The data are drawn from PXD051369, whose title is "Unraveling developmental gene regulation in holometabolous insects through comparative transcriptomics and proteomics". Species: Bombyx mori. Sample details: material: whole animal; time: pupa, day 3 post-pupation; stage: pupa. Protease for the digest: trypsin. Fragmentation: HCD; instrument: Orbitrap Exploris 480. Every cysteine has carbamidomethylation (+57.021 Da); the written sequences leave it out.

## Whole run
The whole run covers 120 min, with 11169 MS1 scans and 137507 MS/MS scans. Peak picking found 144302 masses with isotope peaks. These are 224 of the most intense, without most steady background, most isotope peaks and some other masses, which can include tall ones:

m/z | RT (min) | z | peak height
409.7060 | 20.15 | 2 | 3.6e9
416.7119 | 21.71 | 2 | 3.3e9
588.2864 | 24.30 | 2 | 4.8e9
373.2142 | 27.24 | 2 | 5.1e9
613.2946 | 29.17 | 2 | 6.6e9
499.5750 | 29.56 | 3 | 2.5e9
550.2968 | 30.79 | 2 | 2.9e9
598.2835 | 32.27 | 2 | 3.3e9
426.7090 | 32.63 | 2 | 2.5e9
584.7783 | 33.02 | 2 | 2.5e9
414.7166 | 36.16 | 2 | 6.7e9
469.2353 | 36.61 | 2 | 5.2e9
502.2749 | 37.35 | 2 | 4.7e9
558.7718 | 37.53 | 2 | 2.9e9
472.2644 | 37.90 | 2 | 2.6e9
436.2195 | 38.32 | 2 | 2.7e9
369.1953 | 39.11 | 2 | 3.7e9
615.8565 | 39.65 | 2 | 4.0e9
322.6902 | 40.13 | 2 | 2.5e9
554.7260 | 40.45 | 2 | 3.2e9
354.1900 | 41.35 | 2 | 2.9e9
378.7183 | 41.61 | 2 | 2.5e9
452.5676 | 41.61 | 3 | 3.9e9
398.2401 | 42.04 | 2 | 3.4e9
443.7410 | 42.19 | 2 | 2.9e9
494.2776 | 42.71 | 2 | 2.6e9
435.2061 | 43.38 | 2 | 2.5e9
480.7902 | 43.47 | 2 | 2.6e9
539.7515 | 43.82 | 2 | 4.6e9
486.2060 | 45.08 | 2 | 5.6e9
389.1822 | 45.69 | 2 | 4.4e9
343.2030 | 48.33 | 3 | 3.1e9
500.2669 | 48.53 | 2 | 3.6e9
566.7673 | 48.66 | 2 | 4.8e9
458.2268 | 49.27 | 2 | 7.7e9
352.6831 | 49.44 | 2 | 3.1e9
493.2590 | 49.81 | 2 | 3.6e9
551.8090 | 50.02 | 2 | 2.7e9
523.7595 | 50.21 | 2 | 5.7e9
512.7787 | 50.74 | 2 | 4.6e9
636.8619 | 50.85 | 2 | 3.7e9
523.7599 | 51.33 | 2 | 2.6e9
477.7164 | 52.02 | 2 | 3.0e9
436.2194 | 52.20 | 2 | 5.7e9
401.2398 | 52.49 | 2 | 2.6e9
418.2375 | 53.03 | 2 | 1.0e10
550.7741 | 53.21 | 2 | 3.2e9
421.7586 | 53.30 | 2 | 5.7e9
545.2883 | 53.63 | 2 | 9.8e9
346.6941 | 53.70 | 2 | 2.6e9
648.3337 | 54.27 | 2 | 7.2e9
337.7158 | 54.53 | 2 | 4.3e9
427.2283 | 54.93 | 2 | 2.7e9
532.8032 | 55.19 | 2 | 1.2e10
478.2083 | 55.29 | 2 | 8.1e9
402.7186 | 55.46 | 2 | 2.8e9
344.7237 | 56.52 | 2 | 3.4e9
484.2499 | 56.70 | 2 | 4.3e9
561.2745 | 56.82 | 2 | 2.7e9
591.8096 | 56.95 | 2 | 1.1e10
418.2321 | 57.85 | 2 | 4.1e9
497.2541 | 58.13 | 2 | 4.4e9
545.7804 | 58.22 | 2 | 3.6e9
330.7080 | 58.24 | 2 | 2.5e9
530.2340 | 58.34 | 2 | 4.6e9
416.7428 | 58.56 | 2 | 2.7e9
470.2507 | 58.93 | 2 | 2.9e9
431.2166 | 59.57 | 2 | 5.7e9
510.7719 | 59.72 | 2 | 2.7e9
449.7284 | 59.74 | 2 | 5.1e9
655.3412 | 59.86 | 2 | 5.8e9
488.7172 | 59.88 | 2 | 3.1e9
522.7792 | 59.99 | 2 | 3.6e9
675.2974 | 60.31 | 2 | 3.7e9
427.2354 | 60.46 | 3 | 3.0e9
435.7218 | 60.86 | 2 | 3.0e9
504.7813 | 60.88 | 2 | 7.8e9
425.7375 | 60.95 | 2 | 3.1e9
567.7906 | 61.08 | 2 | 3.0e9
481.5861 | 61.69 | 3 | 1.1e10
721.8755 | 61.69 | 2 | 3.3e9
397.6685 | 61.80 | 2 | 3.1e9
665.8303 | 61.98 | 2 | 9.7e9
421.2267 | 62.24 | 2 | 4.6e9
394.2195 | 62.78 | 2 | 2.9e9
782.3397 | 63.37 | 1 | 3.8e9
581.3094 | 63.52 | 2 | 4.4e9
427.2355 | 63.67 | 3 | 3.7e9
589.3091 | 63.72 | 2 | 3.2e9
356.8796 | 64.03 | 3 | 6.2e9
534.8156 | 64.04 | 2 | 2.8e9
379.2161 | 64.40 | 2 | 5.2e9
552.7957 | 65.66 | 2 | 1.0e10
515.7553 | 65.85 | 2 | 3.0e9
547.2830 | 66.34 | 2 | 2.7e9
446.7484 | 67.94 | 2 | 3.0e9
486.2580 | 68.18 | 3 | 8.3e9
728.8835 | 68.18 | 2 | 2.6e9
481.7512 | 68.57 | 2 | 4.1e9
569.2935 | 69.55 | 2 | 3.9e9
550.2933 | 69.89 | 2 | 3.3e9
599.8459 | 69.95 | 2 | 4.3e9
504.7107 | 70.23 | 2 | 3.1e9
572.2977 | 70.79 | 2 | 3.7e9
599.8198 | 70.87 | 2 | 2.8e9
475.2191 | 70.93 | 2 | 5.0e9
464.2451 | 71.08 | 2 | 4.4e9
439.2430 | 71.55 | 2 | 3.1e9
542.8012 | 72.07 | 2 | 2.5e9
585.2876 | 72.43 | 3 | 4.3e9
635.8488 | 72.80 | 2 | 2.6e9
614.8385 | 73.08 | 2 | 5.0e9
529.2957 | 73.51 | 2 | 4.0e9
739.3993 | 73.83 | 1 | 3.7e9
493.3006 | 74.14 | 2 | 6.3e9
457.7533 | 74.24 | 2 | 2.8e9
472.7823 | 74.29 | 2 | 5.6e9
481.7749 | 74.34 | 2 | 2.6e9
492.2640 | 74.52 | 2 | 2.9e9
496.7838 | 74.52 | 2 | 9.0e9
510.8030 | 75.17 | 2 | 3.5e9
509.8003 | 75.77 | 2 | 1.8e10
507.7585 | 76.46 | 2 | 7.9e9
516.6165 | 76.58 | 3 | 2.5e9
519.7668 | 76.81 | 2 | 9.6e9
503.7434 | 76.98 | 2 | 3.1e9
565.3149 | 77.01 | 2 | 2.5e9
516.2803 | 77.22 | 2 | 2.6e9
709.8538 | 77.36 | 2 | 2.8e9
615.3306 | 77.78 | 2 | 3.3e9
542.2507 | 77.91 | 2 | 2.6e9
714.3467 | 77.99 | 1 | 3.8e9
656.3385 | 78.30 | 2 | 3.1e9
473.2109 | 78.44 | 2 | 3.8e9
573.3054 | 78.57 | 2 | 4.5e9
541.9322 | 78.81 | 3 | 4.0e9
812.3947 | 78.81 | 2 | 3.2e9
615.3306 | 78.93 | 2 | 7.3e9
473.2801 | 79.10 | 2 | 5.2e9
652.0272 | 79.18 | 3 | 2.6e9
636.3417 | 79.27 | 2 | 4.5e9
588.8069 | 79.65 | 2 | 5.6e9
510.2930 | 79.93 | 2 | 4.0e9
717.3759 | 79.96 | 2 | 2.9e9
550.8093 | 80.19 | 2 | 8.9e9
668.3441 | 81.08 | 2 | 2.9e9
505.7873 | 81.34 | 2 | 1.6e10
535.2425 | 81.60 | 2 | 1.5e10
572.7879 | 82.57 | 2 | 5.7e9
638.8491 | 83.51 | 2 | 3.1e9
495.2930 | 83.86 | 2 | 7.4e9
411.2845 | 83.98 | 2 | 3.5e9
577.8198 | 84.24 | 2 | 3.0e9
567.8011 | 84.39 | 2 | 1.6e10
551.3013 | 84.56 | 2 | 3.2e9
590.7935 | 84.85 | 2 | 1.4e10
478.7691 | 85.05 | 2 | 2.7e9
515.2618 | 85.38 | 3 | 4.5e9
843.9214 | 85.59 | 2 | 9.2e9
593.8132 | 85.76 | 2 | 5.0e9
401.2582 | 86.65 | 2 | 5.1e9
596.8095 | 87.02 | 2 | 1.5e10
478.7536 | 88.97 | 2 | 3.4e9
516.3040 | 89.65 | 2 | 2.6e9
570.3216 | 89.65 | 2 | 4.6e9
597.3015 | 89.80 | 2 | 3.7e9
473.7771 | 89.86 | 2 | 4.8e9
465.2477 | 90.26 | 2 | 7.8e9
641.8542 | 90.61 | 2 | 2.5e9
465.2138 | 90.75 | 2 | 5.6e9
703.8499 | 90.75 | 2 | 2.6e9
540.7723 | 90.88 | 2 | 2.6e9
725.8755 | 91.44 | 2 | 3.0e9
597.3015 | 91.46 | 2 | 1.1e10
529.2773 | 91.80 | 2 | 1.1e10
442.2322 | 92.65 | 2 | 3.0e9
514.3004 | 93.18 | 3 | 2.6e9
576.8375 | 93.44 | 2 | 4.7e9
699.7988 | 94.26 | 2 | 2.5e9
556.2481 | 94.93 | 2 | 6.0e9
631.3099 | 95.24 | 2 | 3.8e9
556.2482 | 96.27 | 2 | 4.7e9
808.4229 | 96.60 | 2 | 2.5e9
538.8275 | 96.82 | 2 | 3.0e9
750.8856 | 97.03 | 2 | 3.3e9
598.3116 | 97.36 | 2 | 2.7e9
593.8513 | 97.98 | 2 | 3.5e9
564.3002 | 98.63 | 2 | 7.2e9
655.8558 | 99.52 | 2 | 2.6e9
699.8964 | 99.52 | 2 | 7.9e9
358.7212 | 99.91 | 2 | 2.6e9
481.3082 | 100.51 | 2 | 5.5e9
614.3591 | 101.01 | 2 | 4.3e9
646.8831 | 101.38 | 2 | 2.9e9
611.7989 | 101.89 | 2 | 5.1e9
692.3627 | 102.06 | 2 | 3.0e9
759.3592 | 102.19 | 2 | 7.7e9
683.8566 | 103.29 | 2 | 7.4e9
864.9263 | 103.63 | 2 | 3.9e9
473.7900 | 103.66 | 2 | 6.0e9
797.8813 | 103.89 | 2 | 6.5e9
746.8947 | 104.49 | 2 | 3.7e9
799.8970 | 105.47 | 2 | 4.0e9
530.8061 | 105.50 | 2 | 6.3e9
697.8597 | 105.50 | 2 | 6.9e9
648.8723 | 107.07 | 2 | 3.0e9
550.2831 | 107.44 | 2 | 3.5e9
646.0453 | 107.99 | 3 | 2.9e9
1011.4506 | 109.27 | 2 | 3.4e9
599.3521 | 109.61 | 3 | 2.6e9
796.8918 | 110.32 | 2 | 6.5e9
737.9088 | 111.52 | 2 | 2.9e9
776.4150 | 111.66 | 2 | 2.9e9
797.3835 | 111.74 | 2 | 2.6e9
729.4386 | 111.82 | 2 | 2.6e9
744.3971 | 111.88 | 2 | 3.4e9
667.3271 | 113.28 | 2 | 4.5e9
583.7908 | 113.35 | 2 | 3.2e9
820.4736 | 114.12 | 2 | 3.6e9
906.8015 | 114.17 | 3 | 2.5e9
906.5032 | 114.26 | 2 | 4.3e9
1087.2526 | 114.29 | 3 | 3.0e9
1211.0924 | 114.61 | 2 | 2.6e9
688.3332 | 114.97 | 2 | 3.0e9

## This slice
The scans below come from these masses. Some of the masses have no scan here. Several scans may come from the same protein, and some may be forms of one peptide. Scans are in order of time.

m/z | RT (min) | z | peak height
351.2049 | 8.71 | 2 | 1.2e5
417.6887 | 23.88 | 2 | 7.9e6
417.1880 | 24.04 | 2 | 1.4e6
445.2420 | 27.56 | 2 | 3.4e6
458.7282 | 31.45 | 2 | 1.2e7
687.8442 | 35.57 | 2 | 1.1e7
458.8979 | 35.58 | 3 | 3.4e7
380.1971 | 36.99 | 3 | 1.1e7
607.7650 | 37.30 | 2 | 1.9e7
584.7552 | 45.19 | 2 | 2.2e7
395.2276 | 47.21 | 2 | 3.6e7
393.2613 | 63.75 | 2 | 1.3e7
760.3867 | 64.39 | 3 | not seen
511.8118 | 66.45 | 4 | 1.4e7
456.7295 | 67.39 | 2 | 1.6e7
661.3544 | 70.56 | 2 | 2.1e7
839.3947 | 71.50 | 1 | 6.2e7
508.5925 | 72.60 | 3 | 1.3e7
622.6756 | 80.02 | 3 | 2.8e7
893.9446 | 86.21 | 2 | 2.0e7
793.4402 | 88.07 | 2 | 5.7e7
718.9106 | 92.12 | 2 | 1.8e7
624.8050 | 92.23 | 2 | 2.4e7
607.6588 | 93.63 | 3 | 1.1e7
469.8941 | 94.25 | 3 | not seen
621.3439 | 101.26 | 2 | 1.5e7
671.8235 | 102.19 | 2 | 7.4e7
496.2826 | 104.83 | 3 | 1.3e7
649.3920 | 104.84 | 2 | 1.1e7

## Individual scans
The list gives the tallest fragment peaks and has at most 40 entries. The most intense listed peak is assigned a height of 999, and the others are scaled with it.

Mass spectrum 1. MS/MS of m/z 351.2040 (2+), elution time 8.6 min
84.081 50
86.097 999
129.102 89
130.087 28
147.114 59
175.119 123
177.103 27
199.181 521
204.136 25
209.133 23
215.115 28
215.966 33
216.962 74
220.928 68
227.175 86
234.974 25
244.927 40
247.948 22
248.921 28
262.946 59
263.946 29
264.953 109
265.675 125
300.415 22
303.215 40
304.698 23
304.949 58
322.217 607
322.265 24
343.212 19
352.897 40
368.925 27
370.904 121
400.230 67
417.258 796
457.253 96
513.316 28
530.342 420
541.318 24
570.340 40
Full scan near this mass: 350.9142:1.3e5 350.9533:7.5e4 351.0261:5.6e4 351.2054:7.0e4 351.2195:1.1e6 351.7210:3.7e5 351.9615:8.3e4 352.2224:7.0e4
Matches: unknown

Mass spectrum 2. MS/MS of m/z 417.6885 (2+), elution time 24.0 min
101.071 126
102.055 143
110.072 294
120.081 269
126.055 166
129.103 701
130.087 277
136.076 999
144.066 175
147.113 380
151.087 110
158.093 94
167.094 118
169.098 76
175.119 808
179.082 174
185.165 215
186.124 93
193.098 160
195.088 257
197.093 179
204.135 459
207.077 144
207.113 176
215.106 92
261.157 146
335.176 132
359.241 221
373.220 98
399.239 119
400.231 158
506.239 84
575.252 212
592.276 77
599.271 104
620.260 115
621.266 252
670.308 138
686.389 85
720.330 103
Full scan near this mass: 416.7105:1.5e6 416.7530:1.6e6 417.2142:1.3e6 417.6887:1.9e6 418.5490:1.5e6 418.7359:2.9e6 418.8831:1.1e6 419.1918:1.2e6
Matches:
1) YAYDSSK isolated at M+1: fair, 75%
Protein: BPTI/Kunitz inhibitor domain-containing protein (A0A8R2HUX2), if the peptide is right
Fragment ions: y1-18 129.103, y1-17 130.087, imm Y 136.076, y1 147.113, a2 207.113, y5 599.271, y6 670.308

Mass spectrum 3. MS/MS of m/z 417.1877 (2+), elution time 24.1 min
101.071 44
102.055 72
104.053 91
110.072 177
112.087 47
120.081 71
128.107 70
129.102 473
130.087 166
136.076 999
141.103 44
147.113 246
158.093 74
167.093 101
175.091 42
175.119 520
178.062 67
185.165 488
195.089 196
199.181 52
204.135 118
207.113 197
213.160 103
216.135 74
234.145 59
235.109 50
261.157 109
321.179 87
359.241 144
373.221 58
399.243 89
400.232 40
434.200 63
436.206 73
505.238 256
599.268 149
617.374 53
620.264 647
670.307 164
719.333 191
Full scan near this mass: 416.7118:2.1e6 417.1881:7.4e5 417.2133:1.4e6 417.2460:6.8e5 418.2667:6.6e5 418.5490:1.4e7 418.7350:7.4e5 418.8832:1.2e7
Matches:
1) YAYDSSK: firm, 98%
Protein: BPTI/Kunitz inhibitor domain-containing protein (A0A8R2HUX2)
Fragment ions: y1-18 129.102, y1-17 130.087, imm Y 136.076, y1 147.113, a2 207.113, y2-18 216.135, y2 234.145, b2 235.109, y3 321.179, y4 436.206, y5 599.268, y6 670.307
Probably co-isolated: IVDASGDR, 2+, precursor 416.71. Ions: y1 175.119, b2 213.160, y4 434.200, y5 505.238, y6 620.264, y7 719.333

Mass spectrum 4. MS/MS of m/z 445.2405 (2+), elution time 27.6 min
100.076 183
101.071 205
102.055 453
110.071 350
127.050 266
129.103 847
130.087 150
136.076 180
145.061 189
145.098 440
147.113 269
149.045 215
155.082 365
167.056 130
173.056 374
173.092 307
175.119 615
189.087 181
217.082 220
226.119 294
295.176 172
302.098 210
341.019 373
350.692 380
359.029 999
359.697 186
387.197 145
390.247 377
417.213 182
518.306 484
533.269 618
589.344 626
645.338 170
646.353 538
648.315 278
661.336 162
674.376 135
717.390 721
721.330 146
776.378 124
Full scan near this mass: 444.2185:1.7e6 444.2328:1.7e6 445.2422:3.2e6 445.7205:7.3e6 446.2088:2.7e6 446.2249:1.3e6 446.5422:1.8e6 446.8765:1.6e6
Matches:
1) ATALTQER: firm, 99%
Protein: Pre-mRNA-processing factor 19 (A0A8R1WH92)
Fragment ions: imm Q 101.071, imm E 102.055, a2 145.098, b2-18 155.082, b2 173.092, y1 175.119, b3-18 226.119, y4 533.269, y5 646.353, y6 717.390

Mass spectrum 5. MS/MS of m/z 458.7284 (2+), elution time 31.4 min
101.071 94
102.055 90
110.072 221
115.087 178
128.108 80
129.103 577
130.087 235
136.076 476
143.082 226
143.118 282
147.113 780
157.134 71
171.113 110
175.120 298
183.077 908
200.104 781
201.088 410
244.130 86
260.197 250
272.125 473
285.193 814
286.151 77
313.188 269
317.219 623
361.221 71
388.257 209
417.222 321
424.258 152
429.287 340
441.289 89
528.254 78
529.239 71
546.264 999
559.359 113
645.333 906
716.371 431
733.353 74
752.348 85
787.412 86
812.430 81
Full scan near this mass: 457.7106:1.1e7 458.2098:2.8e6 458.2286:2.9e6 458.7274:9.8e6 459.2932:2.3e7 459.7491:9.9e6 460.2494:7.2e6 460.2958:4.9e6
Matches:
1) (ac)-SAAVENQR: firm, 99%
Protein: Phosphotransferase (A0A8R2R9P4)
Fragment ions: imm Q 101.071, a1 102.055, AA-28 internal 115.087, AA internal 143.082, AV-28 internal 143.118, AV internal 171.113, y1 175.120, b2-18 183.077, b2 201.088, a3 244.130, b3 272.125, y2-17 286.151, y3 417.222, y4-18 528.254, y4-17 529.239, y4 546.264, y5 645.333, y6 716.371, y7 787.412

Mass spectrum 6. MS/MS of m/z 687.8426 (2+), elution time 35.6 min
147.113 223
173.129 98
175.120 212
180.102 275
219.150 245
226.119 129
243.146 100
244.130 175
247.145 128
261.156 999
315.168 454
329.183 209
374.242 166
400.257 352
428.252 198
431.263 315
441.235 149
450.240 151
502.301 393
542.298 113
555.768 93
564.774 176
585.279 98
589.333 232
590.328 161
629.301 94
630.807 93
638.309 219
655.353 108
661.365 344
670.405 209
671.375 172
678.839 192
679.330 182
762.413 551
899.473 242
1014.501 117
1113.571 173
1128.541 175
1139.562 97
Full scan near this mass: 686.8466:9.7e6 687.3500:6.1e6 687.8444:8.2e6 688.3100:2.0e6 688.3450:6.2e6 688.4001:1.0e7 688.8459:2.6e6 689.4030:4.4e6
Matches:
1) VFNDHTASATGVR: firm, 99%
Protein: Pre-mRNA-processing factor 19 (A0A8R1WH92)
Fragment ions: y1 175.120, a2 219.150, b2 247.145, ATGV internal 329.183, y9-18(2+) 441.235, y9(2+) 450.240, y11-18(2+) 555.768, y11(2+) 564.774, y6 590.328, y12-18(2+) 629.301, y12(2+) 638.309, y7 661.365, precursor-18(2+) 678.839, precursor-17(2+) 679.330, y8 762.413, y9 899.473, y10 1014.501, y11 1128.541

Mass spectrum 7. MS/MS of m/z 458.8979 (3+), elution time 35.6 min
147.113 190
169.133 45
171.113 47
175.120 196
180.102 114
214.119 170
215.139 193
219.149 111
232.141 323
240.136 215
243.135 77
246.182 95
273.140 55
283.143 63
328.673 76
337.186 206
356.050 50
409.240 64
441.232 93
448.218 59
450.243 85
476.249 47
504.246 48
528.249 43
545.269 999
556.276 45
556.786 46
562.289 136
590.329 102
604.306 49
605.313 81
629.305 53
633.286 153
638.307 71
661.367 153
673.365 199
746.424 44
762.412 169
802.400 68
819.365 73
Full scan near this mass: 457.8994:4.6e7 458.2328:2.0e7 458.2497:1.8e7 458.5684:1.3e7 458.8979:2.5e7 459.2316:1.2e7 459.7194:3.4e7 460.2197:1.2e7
Same neutral mass as scan 6, in a different charge state and at about the same time. Recurring here: that scan's y1, y6, y7, y8, y9(2+) and y12(2+).
Matches:
1) VFNDHTASATGVR: firm, 99%
Protein: Pre-mRNA-processing factor 19 (A0A8R1WH92)
Fragment ions: y1 175.120, a2 219.149, y9-18(2+) 441.232, y9(2+) 450.243, y6 590.329, y12-18(2+) 629.305, y12(2+) 638.307, y7 661.367, y8 762.412

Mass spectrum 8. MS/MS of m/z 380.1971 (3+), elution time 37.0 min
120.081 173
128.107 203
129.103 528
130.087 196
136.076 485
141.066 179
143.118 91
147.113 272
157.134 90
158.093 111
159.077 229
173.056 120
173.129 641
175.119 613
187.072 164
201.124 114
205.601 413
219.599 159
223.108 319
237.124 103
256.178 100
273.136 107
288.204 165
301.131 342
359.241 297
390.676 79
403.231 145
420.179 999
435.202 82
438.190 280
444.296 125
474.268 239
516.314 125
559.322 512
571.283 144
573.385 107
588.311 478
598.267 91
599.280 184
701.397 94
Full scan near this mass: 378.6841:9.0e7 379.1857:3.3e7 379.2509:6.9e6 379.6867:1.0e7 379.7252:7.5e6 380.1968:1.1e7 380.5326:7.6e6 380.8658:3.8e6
Matches:
1) HYHINDALR: firm, 99%
Protein: Phosphotransferase (A0A8R2R9P4)
Fragment ions: imm Y 136.076, y1-17 158.093, DA-28 internal 159.077, y1 175.119, DA internal 187.072, b3(2+) 219.599, a2 273.136, y2 288.204, b2 301.131, y3 359.241, b6(2+) 390.676, b3-18 420.179, b3 438.190, y4 474.268, y5-17 571.283, y5 588.311, y6 701.397

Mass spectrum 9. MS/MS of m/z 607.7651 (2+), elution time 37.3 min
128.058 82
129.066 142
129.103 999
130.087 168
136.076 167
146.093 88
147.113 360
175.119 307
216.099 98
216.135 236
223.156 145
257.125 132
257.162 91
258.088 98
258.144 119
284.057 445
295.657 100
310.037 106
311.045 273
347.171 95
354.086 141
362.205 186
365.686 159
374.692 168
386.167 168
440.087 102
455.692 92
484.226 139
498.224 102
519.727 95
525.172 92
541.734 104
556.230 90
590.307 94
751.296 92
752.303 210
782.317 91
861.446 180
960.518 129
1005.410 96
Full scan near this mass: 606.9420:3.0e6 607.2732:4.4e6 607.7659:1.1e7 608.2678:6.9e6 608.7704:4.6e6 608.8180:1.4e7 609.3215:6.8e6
Matches: none found

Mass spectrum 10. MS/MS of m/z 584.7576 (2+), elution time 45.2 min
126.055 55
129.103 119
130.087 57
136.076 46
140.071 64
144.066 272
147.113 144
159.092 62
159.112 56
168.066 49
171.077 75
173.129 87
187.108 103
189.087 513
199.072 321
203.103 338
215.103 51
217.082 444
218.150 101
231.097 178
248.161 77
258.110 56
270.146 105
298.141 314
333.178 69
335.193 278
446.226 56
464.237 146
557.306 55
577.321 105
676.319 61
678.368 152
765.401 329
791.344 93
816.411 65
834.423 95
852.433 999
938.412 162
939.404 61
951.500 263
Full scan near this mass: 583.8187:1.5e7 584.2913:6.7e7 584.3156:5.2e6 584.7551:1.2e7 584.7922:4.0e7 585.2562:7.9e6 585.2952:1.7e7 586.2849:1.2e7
Matches:
1) TEFDDEVDAK: firm, 99%
Protein: Phosphotransferase (A0A8R2R9P4)
Fragment ions: y1-18 129.103, y1-17 130.087, y1 147.113, a2 203.103, y2 218.150, b2 231.097, y3 333.178, y6 676.319, y7 791.344, y8 938.412
Probably co-isolated: DTVSSTLESTK, 2+, precursor 584.29. Ions: b2 217.082, y2 248.161, y3 335.193, y4 464.237, y5 577.321, y6 678.368, y7 765.401, y8 852.433, y9 951.500

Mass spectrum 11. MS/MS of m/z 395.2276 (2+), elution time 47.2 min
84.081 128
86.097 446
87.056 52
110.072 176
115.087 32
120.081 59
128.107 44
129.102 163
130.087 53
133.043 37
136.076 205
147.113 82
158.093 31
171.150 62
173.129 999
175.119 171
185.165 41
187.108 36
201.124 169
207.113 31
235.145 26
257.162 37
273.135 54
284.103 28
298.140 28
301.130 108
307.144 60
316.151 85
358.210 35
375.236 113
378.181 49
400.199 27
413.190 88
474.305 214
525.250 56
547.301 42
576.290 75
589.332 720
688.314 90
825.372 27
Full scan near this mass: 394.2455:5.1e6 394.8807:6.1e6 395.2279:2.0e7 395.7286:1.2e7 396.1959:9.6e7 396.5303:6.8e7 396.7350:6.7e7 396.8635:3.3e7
Matches:
1) SLDVTVR: good, 95%
Protein: Phosphotransferase (A0A8R2R9P4)
Fragment ions: imm L/I 86.097, y1-17 158.093, a2 173.129, y1 175.119, b2 201.124, y2-17 257.162, b3-18 298.140, b3 316.151, y3-17 358.210, y3 375.236, y4 474.305, y5 589.332

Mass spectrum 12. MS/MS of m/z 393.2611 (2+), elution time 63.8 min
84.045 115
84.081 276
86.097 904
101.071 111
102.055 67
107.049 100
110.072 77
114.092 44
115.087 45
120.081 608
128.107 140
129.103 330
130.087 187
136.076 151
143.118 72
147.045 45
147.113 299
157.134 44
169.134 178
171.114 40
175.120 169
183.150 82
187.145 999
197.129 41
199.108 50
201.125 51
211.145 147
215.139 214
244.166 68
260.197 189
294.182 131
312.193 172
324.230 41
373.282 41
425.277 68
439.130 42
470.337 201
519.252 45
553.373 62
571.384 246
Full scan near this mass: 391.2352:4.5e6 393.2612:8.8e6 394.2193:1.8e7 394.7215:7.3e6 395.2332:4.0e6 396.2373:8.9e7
Matches:
1) TLTPLIK: good, 95%
2) TITPILK: speculative, 5%
Protein: non-specific serine/threonine protein kinase (A0A8R2M732)
Fragment ions (best match): imm K-17 84.081, imm L/I 86.097, y1-18 129.103, y1-17 130.087, y1 147.113, TP-28 internal 171.114, PL-28 internal 183.150, a2 187.145, b2-18 197.129, TP internal 199.108, PL internal 211.145, b2 215.139, y2 260.197, LTP-18 internal 294.182, LTP internal 312.193, PLI internal 324.230, y3 373.282, LTPL internal 425.277, y4 470.337, y5-18 553.373, y5 571.384

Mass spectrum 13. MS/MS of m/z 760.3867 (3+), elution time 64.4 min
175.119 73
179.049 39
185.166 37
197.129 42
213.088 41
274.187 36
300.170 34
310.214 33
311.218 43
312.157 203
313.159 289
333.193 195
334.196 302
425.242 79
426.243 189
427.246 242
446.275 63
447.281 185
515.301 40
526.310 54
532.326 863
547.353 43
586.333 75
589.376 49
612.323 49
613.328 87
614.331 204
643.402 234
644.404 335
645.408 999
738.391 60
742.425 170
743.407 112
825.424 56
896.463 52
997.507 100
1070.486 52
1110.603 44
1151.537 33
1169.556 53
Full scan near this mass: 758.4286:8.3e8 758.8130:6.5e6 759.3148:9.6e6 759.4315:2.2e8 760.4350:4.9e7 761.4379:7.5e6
Matches:
1) VIYHPDEDTVITASPDHTIR: good, 90%
Protein: Pre-mRNA-processing factor 19 (A0A8R1WH92)
Fragment ions: y1 175.119, a2 185.166, y4 526.310, y6 738.391, y7 825.424, y8 896.463, y9 997.507, b9 1070.486, y10 1110.603, b10-18 1151.537, b10 1169.556

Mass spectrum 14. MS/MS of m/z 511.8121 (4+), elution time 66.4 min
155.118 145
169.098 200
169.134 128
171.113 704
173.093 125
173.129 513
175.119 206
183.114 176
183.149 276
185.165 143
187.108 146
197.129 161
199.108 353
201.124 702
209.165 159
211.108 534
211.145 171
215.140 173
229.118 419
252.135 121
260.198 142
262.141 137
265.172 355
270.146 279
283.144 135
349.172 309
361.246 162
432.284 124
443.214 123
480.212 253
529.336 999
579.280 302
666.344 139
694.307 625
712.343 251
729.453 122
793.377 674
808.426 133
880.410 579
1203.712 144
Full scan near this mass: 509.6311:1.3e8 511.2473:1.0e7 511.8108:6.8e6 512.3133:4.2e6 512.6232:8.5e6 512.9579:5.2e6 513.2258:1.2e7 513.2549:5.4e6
Matches:
1) TPPIVKPKPPSATSIPATLK isolated at M+1: good, 90%
Protein: Pre-mRNA-processing factor 19 (A0A8R1WH92)
Fragment ions: a2 171.113, b2 199.108, PAT-18 internal 252.135, y2 260.198, y5(2+) 265.172, PAT internal 270.146, y3 361.246, y4 432.284, y5 529.336, y7 729.453

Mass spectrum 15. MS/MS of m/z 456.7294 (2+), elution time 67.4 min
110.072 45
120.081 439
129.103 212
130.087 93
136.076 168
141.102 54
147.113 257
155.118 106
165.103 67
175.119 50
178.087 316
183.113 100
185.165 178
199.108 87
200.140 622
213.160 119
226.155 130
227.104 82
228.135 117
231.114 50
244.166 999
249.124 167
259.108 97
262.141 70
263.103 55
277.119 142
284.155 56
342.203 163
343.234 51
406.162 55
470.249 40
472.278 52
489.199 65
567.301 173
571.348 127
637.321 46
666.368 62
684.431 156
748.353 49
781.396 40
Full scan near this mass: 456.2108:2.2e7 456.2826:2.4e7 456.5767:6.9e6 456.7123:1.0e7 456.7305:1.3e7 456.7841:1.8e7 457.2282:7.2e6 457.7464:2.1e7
Matches:
1) FQDFLDK: firm, 98%
Protein: non-specific serine/threonine protein kinase (A0A8R2M732)
Fragment ions: imm F 120.081, y1-18 129.103, y1-17 130.087, y1 147.113, b2-17 259.108, y2 262.141, y5 637.321, y6-17 748.353
Probably co-isolated: VIPEFDVPGHTR, 3+, precursor 456.24. Ions: y1 175.119, b2 213.160, y4 470.249, y5 567.301, y6 666.368, y7 781.396

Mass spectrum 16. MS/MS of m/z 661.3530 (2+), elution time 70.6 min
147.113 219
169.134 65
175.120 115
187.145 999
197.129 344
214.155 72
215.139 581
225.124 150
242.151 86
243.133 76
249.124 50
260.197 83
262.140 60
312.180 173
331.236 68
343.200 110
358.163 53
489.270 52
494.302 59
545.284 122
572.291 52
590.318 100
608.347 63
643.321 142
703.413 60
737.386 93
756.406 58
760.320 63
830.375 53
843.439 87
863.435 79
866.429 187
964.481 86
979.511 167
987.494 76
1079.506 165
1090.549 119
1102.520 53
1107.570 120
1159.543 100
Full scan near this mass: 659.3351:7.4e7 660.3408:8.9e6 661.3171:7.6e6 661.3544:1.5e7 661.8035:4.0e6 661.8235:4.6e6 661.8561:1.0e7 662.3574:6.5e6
Matches:
1) TIQLEENYAIK: firm, 99%
Protein: Pre-mRNA-processing factor 19 (A0A8R1WH92)
Fragment ions: y1 147.113, a2 187.145, b2-18 197.129, IQ-28 internal 214.155, b2 215.139, LE-18 internal 225.124, IQ internal 242.151, LE internal 243.133, y2 260.197, y3 331.236, b3 343.200, y4 494.302, y9-18(2+) 545.284, y5 608.347, y6 737.386, y7 866.429, y8 979.511, y9-17 1090.549, y9 1107.570

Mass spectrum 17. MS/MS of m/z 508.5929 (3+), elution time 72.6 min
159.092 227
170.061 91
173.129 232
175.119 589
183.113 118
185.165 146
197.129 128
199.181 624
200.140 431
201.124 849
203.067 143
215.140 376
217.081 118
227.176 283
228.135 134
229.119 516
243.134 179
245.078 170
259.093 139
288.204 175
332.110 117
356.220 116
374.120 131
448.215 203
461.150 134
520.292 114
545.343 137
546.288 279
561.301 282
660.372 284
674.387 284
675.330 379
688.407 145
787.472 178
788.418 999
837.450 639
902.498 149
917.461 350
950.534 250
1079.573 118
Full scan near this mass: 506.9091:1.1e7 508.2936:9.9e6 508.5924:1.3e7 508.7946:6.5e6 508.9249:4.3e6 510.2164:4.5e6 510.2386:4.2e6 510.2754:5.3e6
Matches:
1) LSDEEIYEELKR: firm, 99%
Protein: non-specific serine/threonine protein kinase (A0A8R2M732)
Fragment ions: a2 173.129, y1 175.119, b2-18 183.113, y3-17(2+) 200.140, b2 201.124, SDE internal 332.110, DEE internal 374.120, SDEE internal 461.150, y4 545.343, y5 674.387, b11(2+) 675.330, y6 837.450, y7 950.534, y8 1079.573

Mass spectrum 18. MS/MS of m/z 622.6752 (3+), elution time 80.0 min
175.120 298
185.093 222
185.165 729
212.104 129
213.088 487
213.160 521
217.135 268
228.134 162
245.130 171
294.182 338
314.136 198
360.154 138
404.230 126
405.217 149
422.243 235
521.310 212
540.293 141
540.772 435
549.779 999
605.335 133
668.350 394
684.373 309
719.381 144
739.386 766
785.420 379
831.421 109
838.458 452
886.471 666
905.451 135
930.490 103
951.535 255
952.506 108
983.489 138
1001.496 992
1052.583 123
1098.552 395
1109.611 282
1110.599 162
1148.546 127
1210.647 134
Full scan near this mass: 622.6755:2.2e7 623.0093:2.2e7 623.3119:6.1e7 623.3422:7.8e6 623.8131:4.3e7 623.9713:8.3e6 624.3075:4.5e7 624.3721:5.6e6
Matches:
1) VLLNDTTGTLVAGAHIDR: firm, 99%
Protein: Phosphotransferase (A0A8R2R9P4)
Fragment ions: y1 175.120, a2 185.165, b2 213.160, VAG internal 228.134, y4 540.293, y6 668.350, y7 739.386, y8 838.458, y9 951.535, y10 1052.583, y11 1109.611, b11-17 1110.599, y12 1210.647
Probably co-isolated: FPDTTYVQFK, 2+, precursor 623.31. Ions: b2 245.130, y2 294.182, b3 360.154, y3 422.243, y4 521.310, y5 684.373, y6 785.420, y7 886.471, y8 1001.496, y9 1098.552

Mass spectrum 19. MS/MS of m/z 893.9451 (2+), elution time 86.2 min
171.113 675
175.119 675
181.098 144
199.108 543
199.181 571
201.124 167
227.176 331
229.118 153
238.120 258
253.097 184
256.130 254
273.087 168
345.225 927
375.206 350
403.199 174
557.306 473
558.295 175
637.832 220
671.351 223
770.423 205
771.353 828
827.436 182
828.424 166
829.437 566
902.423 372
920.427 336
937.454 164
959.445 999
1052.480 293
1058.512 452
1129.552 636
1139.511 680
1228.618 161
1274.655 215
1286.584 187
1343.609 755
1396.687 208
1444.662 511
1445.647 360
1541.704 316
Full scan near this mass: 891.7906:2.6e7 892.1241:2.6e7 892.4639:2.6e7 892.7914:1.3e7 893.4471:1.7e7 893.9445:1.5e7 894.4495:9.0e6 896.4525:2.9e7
Matches:
1) LDITDVAVGPGEESVER isolated at M+1: good, 90%
Protein: Ig-like domain-containing protein (A0A8R1WGL3)
Fragment ions: y1 175.119, a2 201.124, b2 229.118, y8 902.423, y9 959.445, y10 1058.512, y11 1129.552, y12 1228.618

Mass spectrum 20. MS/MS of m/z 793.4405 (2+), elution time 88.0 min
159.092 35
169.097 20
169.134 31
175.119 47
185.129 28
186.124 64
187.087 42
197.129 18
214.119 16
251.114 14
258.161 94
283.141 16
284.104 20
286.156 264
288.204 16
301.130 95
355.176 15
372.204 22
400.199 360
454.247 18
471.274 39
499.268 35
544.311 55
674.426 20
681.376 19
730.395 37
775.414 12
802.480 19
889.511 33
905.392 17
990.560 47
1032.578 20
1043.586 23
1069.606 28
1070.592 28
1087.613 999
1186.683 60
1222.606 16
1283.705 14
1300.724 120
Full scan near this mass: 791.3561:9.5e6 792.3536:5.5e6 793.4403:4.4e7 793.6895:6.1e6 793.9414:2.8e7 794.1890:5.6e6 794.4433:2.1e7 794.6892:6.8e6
Matches:
1) VWNVPTSQTTAILR: firm, 99%
Protein: Pre-mRNA-processing factor 19 (A0A8R1WH92)
Fragment ions: imm W 159.092, VP-28 internal 169.134, y1 175.119, AI internal 185.129, NV-28 internal 186.124, VP internal 197.129, NV internal 214.119, a2 258.161, b2 286.156, y2 288.204, WN internal 301.130, a3 372.204, b3 400.199, a4 471.274, b4 499.268, y10(2+) 544.311, y6 674.426, y7 802.480, y8 889.511, y9 990.560, y10-18 1069.606, y10-17 1070.592, y10 1087.613, y11 1186.683, y12-17 1283.705, y12 1300.724

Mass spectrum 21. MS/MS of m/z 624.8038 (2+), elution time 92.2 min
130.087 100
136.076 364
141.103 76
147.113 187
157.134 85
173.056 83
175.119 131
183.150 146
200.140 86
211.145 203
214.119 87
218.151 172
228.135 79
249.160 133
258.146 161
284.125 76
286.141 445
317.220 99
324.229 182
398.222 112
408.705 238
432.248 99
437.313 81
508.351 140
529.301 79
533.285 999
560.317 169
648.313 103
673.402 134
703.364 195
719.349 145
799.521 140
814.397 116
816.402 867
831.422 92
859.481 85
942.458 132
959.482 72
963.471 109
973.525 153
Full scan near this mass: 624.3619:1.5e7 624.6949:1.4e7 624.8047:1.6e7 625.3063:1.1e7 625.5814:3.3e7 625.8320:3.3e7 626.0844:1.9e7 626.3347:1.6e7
Matches:
1) DGLFPADPNFR: firm, 99%
Protein: Phosphotransferase (A0A8R2R9P4)
Fragment ions: b2 173.056, y1 175.119, a3 258.146, PAD internal 284.125, b3 286.141, y7(2+) 408.705, y4 533.285, y5 648.313, y6 719.349, y7 816.402, y8 963.471
Probably co-isolated: YLNWIGINTR, 2+, precursor 625.34. Ions: y5 560.317, y6 673.402, y7 859.481, y8 973.525

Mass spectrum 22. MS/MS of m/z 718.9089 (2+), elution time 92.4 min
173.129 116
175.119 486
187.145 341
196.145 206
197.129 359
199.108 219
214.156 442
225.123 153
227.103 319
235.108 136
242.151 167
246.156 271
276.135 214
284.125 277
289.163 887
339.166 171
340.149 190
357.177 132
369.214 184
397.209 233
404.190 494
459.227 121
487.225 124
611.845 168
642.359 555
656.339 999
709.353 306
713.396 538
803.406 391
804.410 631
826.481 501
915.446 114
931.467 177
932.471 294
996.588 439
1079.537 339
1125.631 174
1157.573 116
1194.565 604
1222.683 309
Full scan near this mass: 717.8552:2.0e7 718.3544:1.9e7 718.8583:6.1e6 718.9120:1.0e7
Matches:
1) TLPEGLLAPEQIR: firm, 99%
Protein: Pre-mRNA-processing factor 19 (A0A8R1WH92)
Fragment ions: y1 175.119, a2 187.145, b2-18 197.129, PEG internal 284.125, LPEG internal 397.209, y11(2+) 611.845, y5 642.359, y6 713.396, y7 826.481, y9 996.588, y10 1125.631, y11 1222.683
Probably co-isolated: QLDFQFPSPEAR, 2+, precursor 717.86. Ions: b2 242.151, y2 246.156, b3 357.177, y6 656.339, y7 803.406, y8 931.467

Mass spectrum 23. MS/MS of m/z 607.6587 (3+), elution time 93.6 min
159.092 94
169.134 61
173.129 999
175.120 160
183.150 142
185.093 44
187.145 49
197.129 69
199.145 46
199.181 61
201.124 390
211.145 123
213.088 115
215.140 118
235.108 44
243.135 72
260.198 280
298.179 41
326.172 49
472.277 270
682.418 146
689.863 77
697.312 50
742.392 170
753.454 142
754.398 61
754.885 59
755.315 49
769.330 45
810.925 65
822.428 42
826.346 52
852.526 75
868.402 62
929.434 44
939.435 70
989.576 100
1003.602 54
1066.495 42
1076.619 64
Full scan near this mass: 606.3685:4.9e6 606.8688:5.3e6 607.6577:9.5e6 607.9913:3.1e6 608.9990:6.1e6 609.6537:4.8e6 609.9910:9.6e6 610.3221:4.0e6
Matches:
1) SLLECAASHVAPLPDLK: firm, 99%
Protein: Ig-like domain-containing protein (A0A8R1WGL3)
Fragment ions: a2 173.129, PL-28 internal 183.150, PD-28 internal 185.093, b2 201.124, PL internal 211.145, PD internal 213.088, LE-28 internal 215.140, LE internal 243.135, y2 260.198, LPD internal 326.172, y4 472.277, y6 682.418, y13(2+) 689.863, y7 753.454, y15(2+) 810.925, y8 852.526, y9 989.576, y10 1076.619

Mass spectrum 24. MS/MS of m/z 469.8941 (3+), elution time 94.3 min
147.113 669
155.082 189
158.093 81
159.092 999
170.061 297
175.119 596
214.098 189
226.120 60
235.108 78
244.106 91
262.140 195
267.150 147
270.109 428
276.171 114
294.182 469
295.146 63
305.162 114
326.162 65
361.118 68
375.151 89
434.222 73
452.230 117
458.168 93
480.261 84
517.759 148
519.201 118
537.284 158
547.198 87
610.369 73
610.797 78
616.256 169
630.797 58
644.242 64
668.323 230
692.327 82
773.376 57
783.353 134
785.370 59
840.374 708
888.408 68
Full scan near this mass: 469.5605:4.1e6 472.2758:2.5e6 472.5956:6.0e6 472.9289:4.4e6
Matches:
1) WWWRPFGEDK isolated at M+1: firm, 99%
Protein: Ig-like domain-containing protein (A0A8R1WGL3)
Fragment ions: y1 147.113, imm W 159.092, y2 262.140, y8(2+) 517.759, y9(2+) 610.797, y6 692.327

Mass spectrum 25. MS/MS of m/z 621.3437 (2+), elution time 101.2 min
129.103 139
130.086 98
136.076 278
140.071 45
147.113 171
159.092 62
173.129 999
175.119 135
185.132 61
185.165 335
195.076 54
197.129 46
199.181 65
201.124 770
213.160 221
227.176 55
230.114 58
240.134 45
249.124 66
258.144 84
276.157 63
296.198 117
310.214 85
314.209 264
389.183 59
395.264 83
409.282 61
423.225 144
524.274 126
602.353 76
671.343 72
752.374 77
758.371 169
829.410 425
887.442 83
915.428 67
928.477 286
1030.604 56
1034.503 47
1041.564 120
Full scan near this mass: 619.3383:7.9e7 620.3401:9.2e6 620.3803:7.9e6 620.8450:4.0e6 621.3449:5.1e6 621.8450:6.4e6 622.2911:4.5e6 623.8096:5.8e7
Matches:
1) SLLVASFTFEK: firm, 99%
Protein: Phosphotransferase (A0A8R2R9P4)
Fragment ions: y1-18 129.103, y1-17 130.086, y1 147.113, a2 173.129, LV-28 internal 185.165, LL-28 internal 199.181, b2 201.124, LV internal 213.160, LL internal 227.176, FT internal 249.124, y2-18 258.144, y2 276.157, b3-18 296.198, b3 314.209, b4-18 395.264, y3 423.225, y4 524.274, y5 671.343, y6 758.371, y7 829.410, y8 928.477, y9 1041.564

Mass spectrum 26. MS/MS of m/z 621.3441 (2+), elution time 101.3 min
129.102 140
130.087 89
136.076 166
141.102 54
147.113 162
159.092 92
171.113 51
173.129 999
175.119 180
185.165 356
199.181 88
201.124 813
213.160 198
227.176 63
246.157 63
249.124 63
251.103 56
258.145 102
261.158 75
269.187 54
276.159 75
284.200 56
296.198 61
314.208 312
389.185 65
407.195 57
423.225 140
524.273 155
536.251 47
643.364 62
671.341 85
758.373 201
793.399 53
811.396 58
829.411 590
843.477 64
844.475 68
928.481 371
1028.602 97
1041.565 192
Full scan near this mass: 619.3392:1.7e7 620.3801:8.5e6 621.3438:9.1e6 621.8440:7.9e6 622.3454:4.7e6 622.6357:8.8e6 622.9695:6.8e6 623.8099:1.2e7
The same precursor as scan 25 and at about the same time. Recurring here: that scan's y2, y3, y4, y5, y6, y7, y8 and y9.
Matches:
1) SLLVASFTFEK: firm, 99%
Protein: Phosphotransferase (A0A8R2R9P4)
Fragment ions: y1-18 129.102, y1-17 130.087, y1 147.113, VA internal 171.113, a2 173.129, LV-28 internal 185.165, LL-28 internal 199.181, b2 201.124, LV internal 213.160, LL internal 227.176, FT internal 249.124, y2-18 258.145, y2 276.159, LVA internal 284.200, b3-18 296.198, b3 314.208, ASFT internal 407.195, y3 423.225, y4 524.273, y5 671.341, y6 758.373, y7-18 811.396, y7 829.411, y8 928.481, y9 1041.565

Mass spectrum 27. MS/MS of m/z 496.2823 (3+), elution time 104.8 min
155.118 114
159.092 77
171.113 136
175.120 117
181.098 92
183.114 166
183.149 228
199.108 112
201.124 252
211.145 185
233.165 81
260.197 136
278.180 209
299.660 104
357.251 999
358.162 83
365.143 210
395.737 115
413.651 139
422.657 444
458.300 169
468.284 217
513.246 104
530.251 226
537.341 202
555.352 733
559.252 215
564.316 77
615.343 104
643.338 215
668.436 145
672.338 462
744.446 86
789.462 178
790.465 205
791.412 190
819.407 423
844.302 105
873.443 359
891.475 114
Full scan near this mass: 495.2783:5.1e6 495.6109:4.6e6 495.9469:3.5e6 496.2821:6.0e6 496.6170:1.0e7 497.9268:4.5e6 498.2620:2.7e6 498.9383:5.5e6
Matches:
1) KWEDLFLPTPLK: firm, 99%
Protein: Phosphotransferase (A0A8R2R9P4)
Fragment ions: imm W 159.092, PT-28 internal 171.113, PT-18 internal 181.098, LP-28 internal 183.149, PT internal 199.108, LP internal 211.145, y2 260.197, y5(2+) 278.180, y3 357.251, EDL internal 358.162, y4 458.300, y5-18 537.341, y5 555.352, b4 559.252, y6 668.436, b5 672.338, a6 791.412, b6 819.407

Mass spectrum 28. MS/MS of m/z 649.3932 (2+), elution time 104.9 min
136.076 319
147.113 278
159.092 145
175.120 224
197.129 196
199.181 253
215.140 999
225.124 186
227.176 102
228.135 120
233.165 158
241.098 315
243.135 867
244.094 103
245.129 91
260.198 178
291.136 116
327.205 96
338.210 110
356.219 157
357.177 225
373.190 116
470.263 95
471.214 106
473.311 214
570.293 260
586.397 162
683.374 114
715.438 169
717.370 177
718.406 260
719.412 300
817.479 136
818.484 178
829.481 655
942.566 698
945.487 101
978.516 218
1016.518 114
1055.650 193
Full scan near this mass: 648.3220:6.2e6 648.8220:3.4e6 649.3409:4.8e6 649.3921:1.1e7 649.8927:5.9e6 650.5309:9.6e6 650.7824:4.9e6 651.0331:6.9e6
Matches:
1) ELILNEINVLK: firm, 99%
Protein: non-specific serine/threonine protein kinase (A0A8R2M732)
Fragment ions: y1 147.113, LI-28 internal 199.181, a2 215.140, b2-18 225.124, LI internal 227.176, LN internal 228.135, b2 243.135, NE internal 244.094, y2 260.198, INV internal 327.205, b3-18 338.210, b3 356.219, LNE internal 357.177, ILNE internal 470.263, y4 473.311, y5 586.397, y6 715.438, y7 829.481, y8 942.566, y9 1055.650

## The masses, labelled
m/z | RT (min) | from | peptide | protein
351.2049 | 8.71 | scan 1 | unassigned | -
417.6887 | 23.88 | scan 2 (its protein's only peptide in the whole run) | YAYDSSK isolated at M+1 (uncertain) | BPTI/Kunitz inhibitor domain-containing protein (A0A8R2HUX2), if the peptide is right (rests on one peptide)
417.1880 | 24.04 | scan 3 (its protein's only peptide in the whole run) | YAYDSSK | BPTI/Kunitz inhibitor domain-containing protein (A0A8R2HUX2) (rests on one peptide)
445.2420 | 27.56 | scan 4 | ATALTQER | Pre-mRNA-processing factor 19 (A0A8R1WH92)
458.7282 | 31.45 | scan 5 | (ac)-SAAVENQR | Phosphotransferase (A0A8R2R9P4)
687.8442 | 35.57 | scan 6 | VFNDHTASATGVR | Pre-mRNA-processing factor 19 (A0A8R1WH92)
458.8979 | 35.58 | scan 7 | VFNDHTASATGVR | Pre-mRNA-processing factor 19 (A0A8R1WH92)
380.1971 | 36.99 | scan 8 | HYHINDALR | Phosphotransferase (A0A8R2R9P4)
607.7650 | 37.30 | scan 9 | unassigned | -
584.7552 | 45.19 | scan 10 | TEFDDEVDAK | Phosphotransferase (A0A8R2R9P4)
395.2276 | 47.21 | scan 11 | SLDVTVR | Phosphotransferase (A0A8R2R9P4)
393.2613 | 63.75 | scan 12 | TLTPLIK | non-specific serine/threonine protein kinase (A0A8R2M732)
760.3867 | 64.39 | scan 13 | VIYHPDEDTVITASPDHTIR | Pre-mRNA-processing factor 19 (A0A8R1WH92)
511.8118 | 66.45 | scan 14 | TPPIVKPKPPSATSIPATLK isolated at M+1 | Pre-mRNA-processing factor 19 (A0A8R1WH92)
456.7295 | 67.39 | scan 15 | FQDFLDK | non-specific serine/threonine protein kinase (A0A8R2M732)
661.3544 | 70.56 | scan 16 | TIQLEENYAIK | Pre-mRNA-processing factor 19 (A0A8R1WH92)
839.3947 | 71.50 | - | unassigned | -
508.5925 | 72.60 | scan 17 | LSDEEIYEELKR | non-specific serine/threonine protein kinase (A0A8R2M732)
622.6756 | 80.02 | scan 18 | VLLNDTTGTLVAGAHIDR | Phosphotransferase (A0A8R2R9P4)
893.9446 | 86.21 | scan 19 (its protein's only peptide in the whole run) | LDITDVAVGPGEESVER isolated at M+1 | Ig-like domain-containing protein (A0A8R1WGL3) (rests on one peptide)
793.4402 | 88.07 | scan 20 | VWNVPTSQTTAILR | Pre-mRNA-processing factor 19 (A0A8R1WH92)
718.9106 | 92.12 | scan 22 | TLPEGLLAPEQIR | Pre-mRNA-processing factor 19 (A0A8R1WH92)
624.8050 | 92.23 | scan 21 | DGLFPADPNFR | Phosphotransferase (A0A8R2R9P4)
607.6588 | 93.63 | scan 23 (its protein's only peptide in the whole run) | SLLECAASHVAPLPDLK | Ig-like domain-containing protein (A0A8R1WGL3) (rests on one peptide)
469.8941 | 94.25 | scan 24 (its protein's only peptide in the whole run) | WWWRPFGEDK isolated at M+1 | Ig-like domain-containing protein (A0A8R1WGL3) (rests on one peptide)
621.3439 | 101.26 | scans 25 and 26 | SLLVASFTFEK | Phosphotransferase (A0A8R2R9P4)
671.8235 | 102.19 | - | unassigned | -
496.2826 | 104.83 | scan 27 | KWEDLFLPTPLK | Phosphotransferase (A0A8R2R9P4)
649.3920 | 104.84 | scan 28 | ELILNEINVLK | non-specific serine/threonine protein kinase (A0A8R2M732)

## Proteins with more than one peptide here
- Scans 4, 6, 7, 13, 14, 16, 20 and 22: 7 peptides of Pre-mRNA-processing factor 19 (A0A8R1WH92). These scans cover residues 97-116, 213-220, 226-238, 303-336, 461-471 and 502-514 of its 537 residues.
- Scans 5, 8, 10, 11, 18, 21, 25, 26 and 27: 8 peptides of Phosphotransferase (A0A8R2R9P4). These scans cover residues 2-9, 26-37, 131-139, 217-241, 297-317 and 338-348 of its 485 residues.
- Scans 12, 15, 17 and 28: 4 peptides of non-specific serine/threonine protein kinase (A0A8R2M732). These scans cover residues 201-212, 263-273, 446-452 and 481-487 of its 498 residues.
- Scans 19, 23 and 24: 3 peptides of Ig-like domain-containing protein (A0A8R1WGL3). These scans cover residues 56-65 and 134-167 of its 286 residues.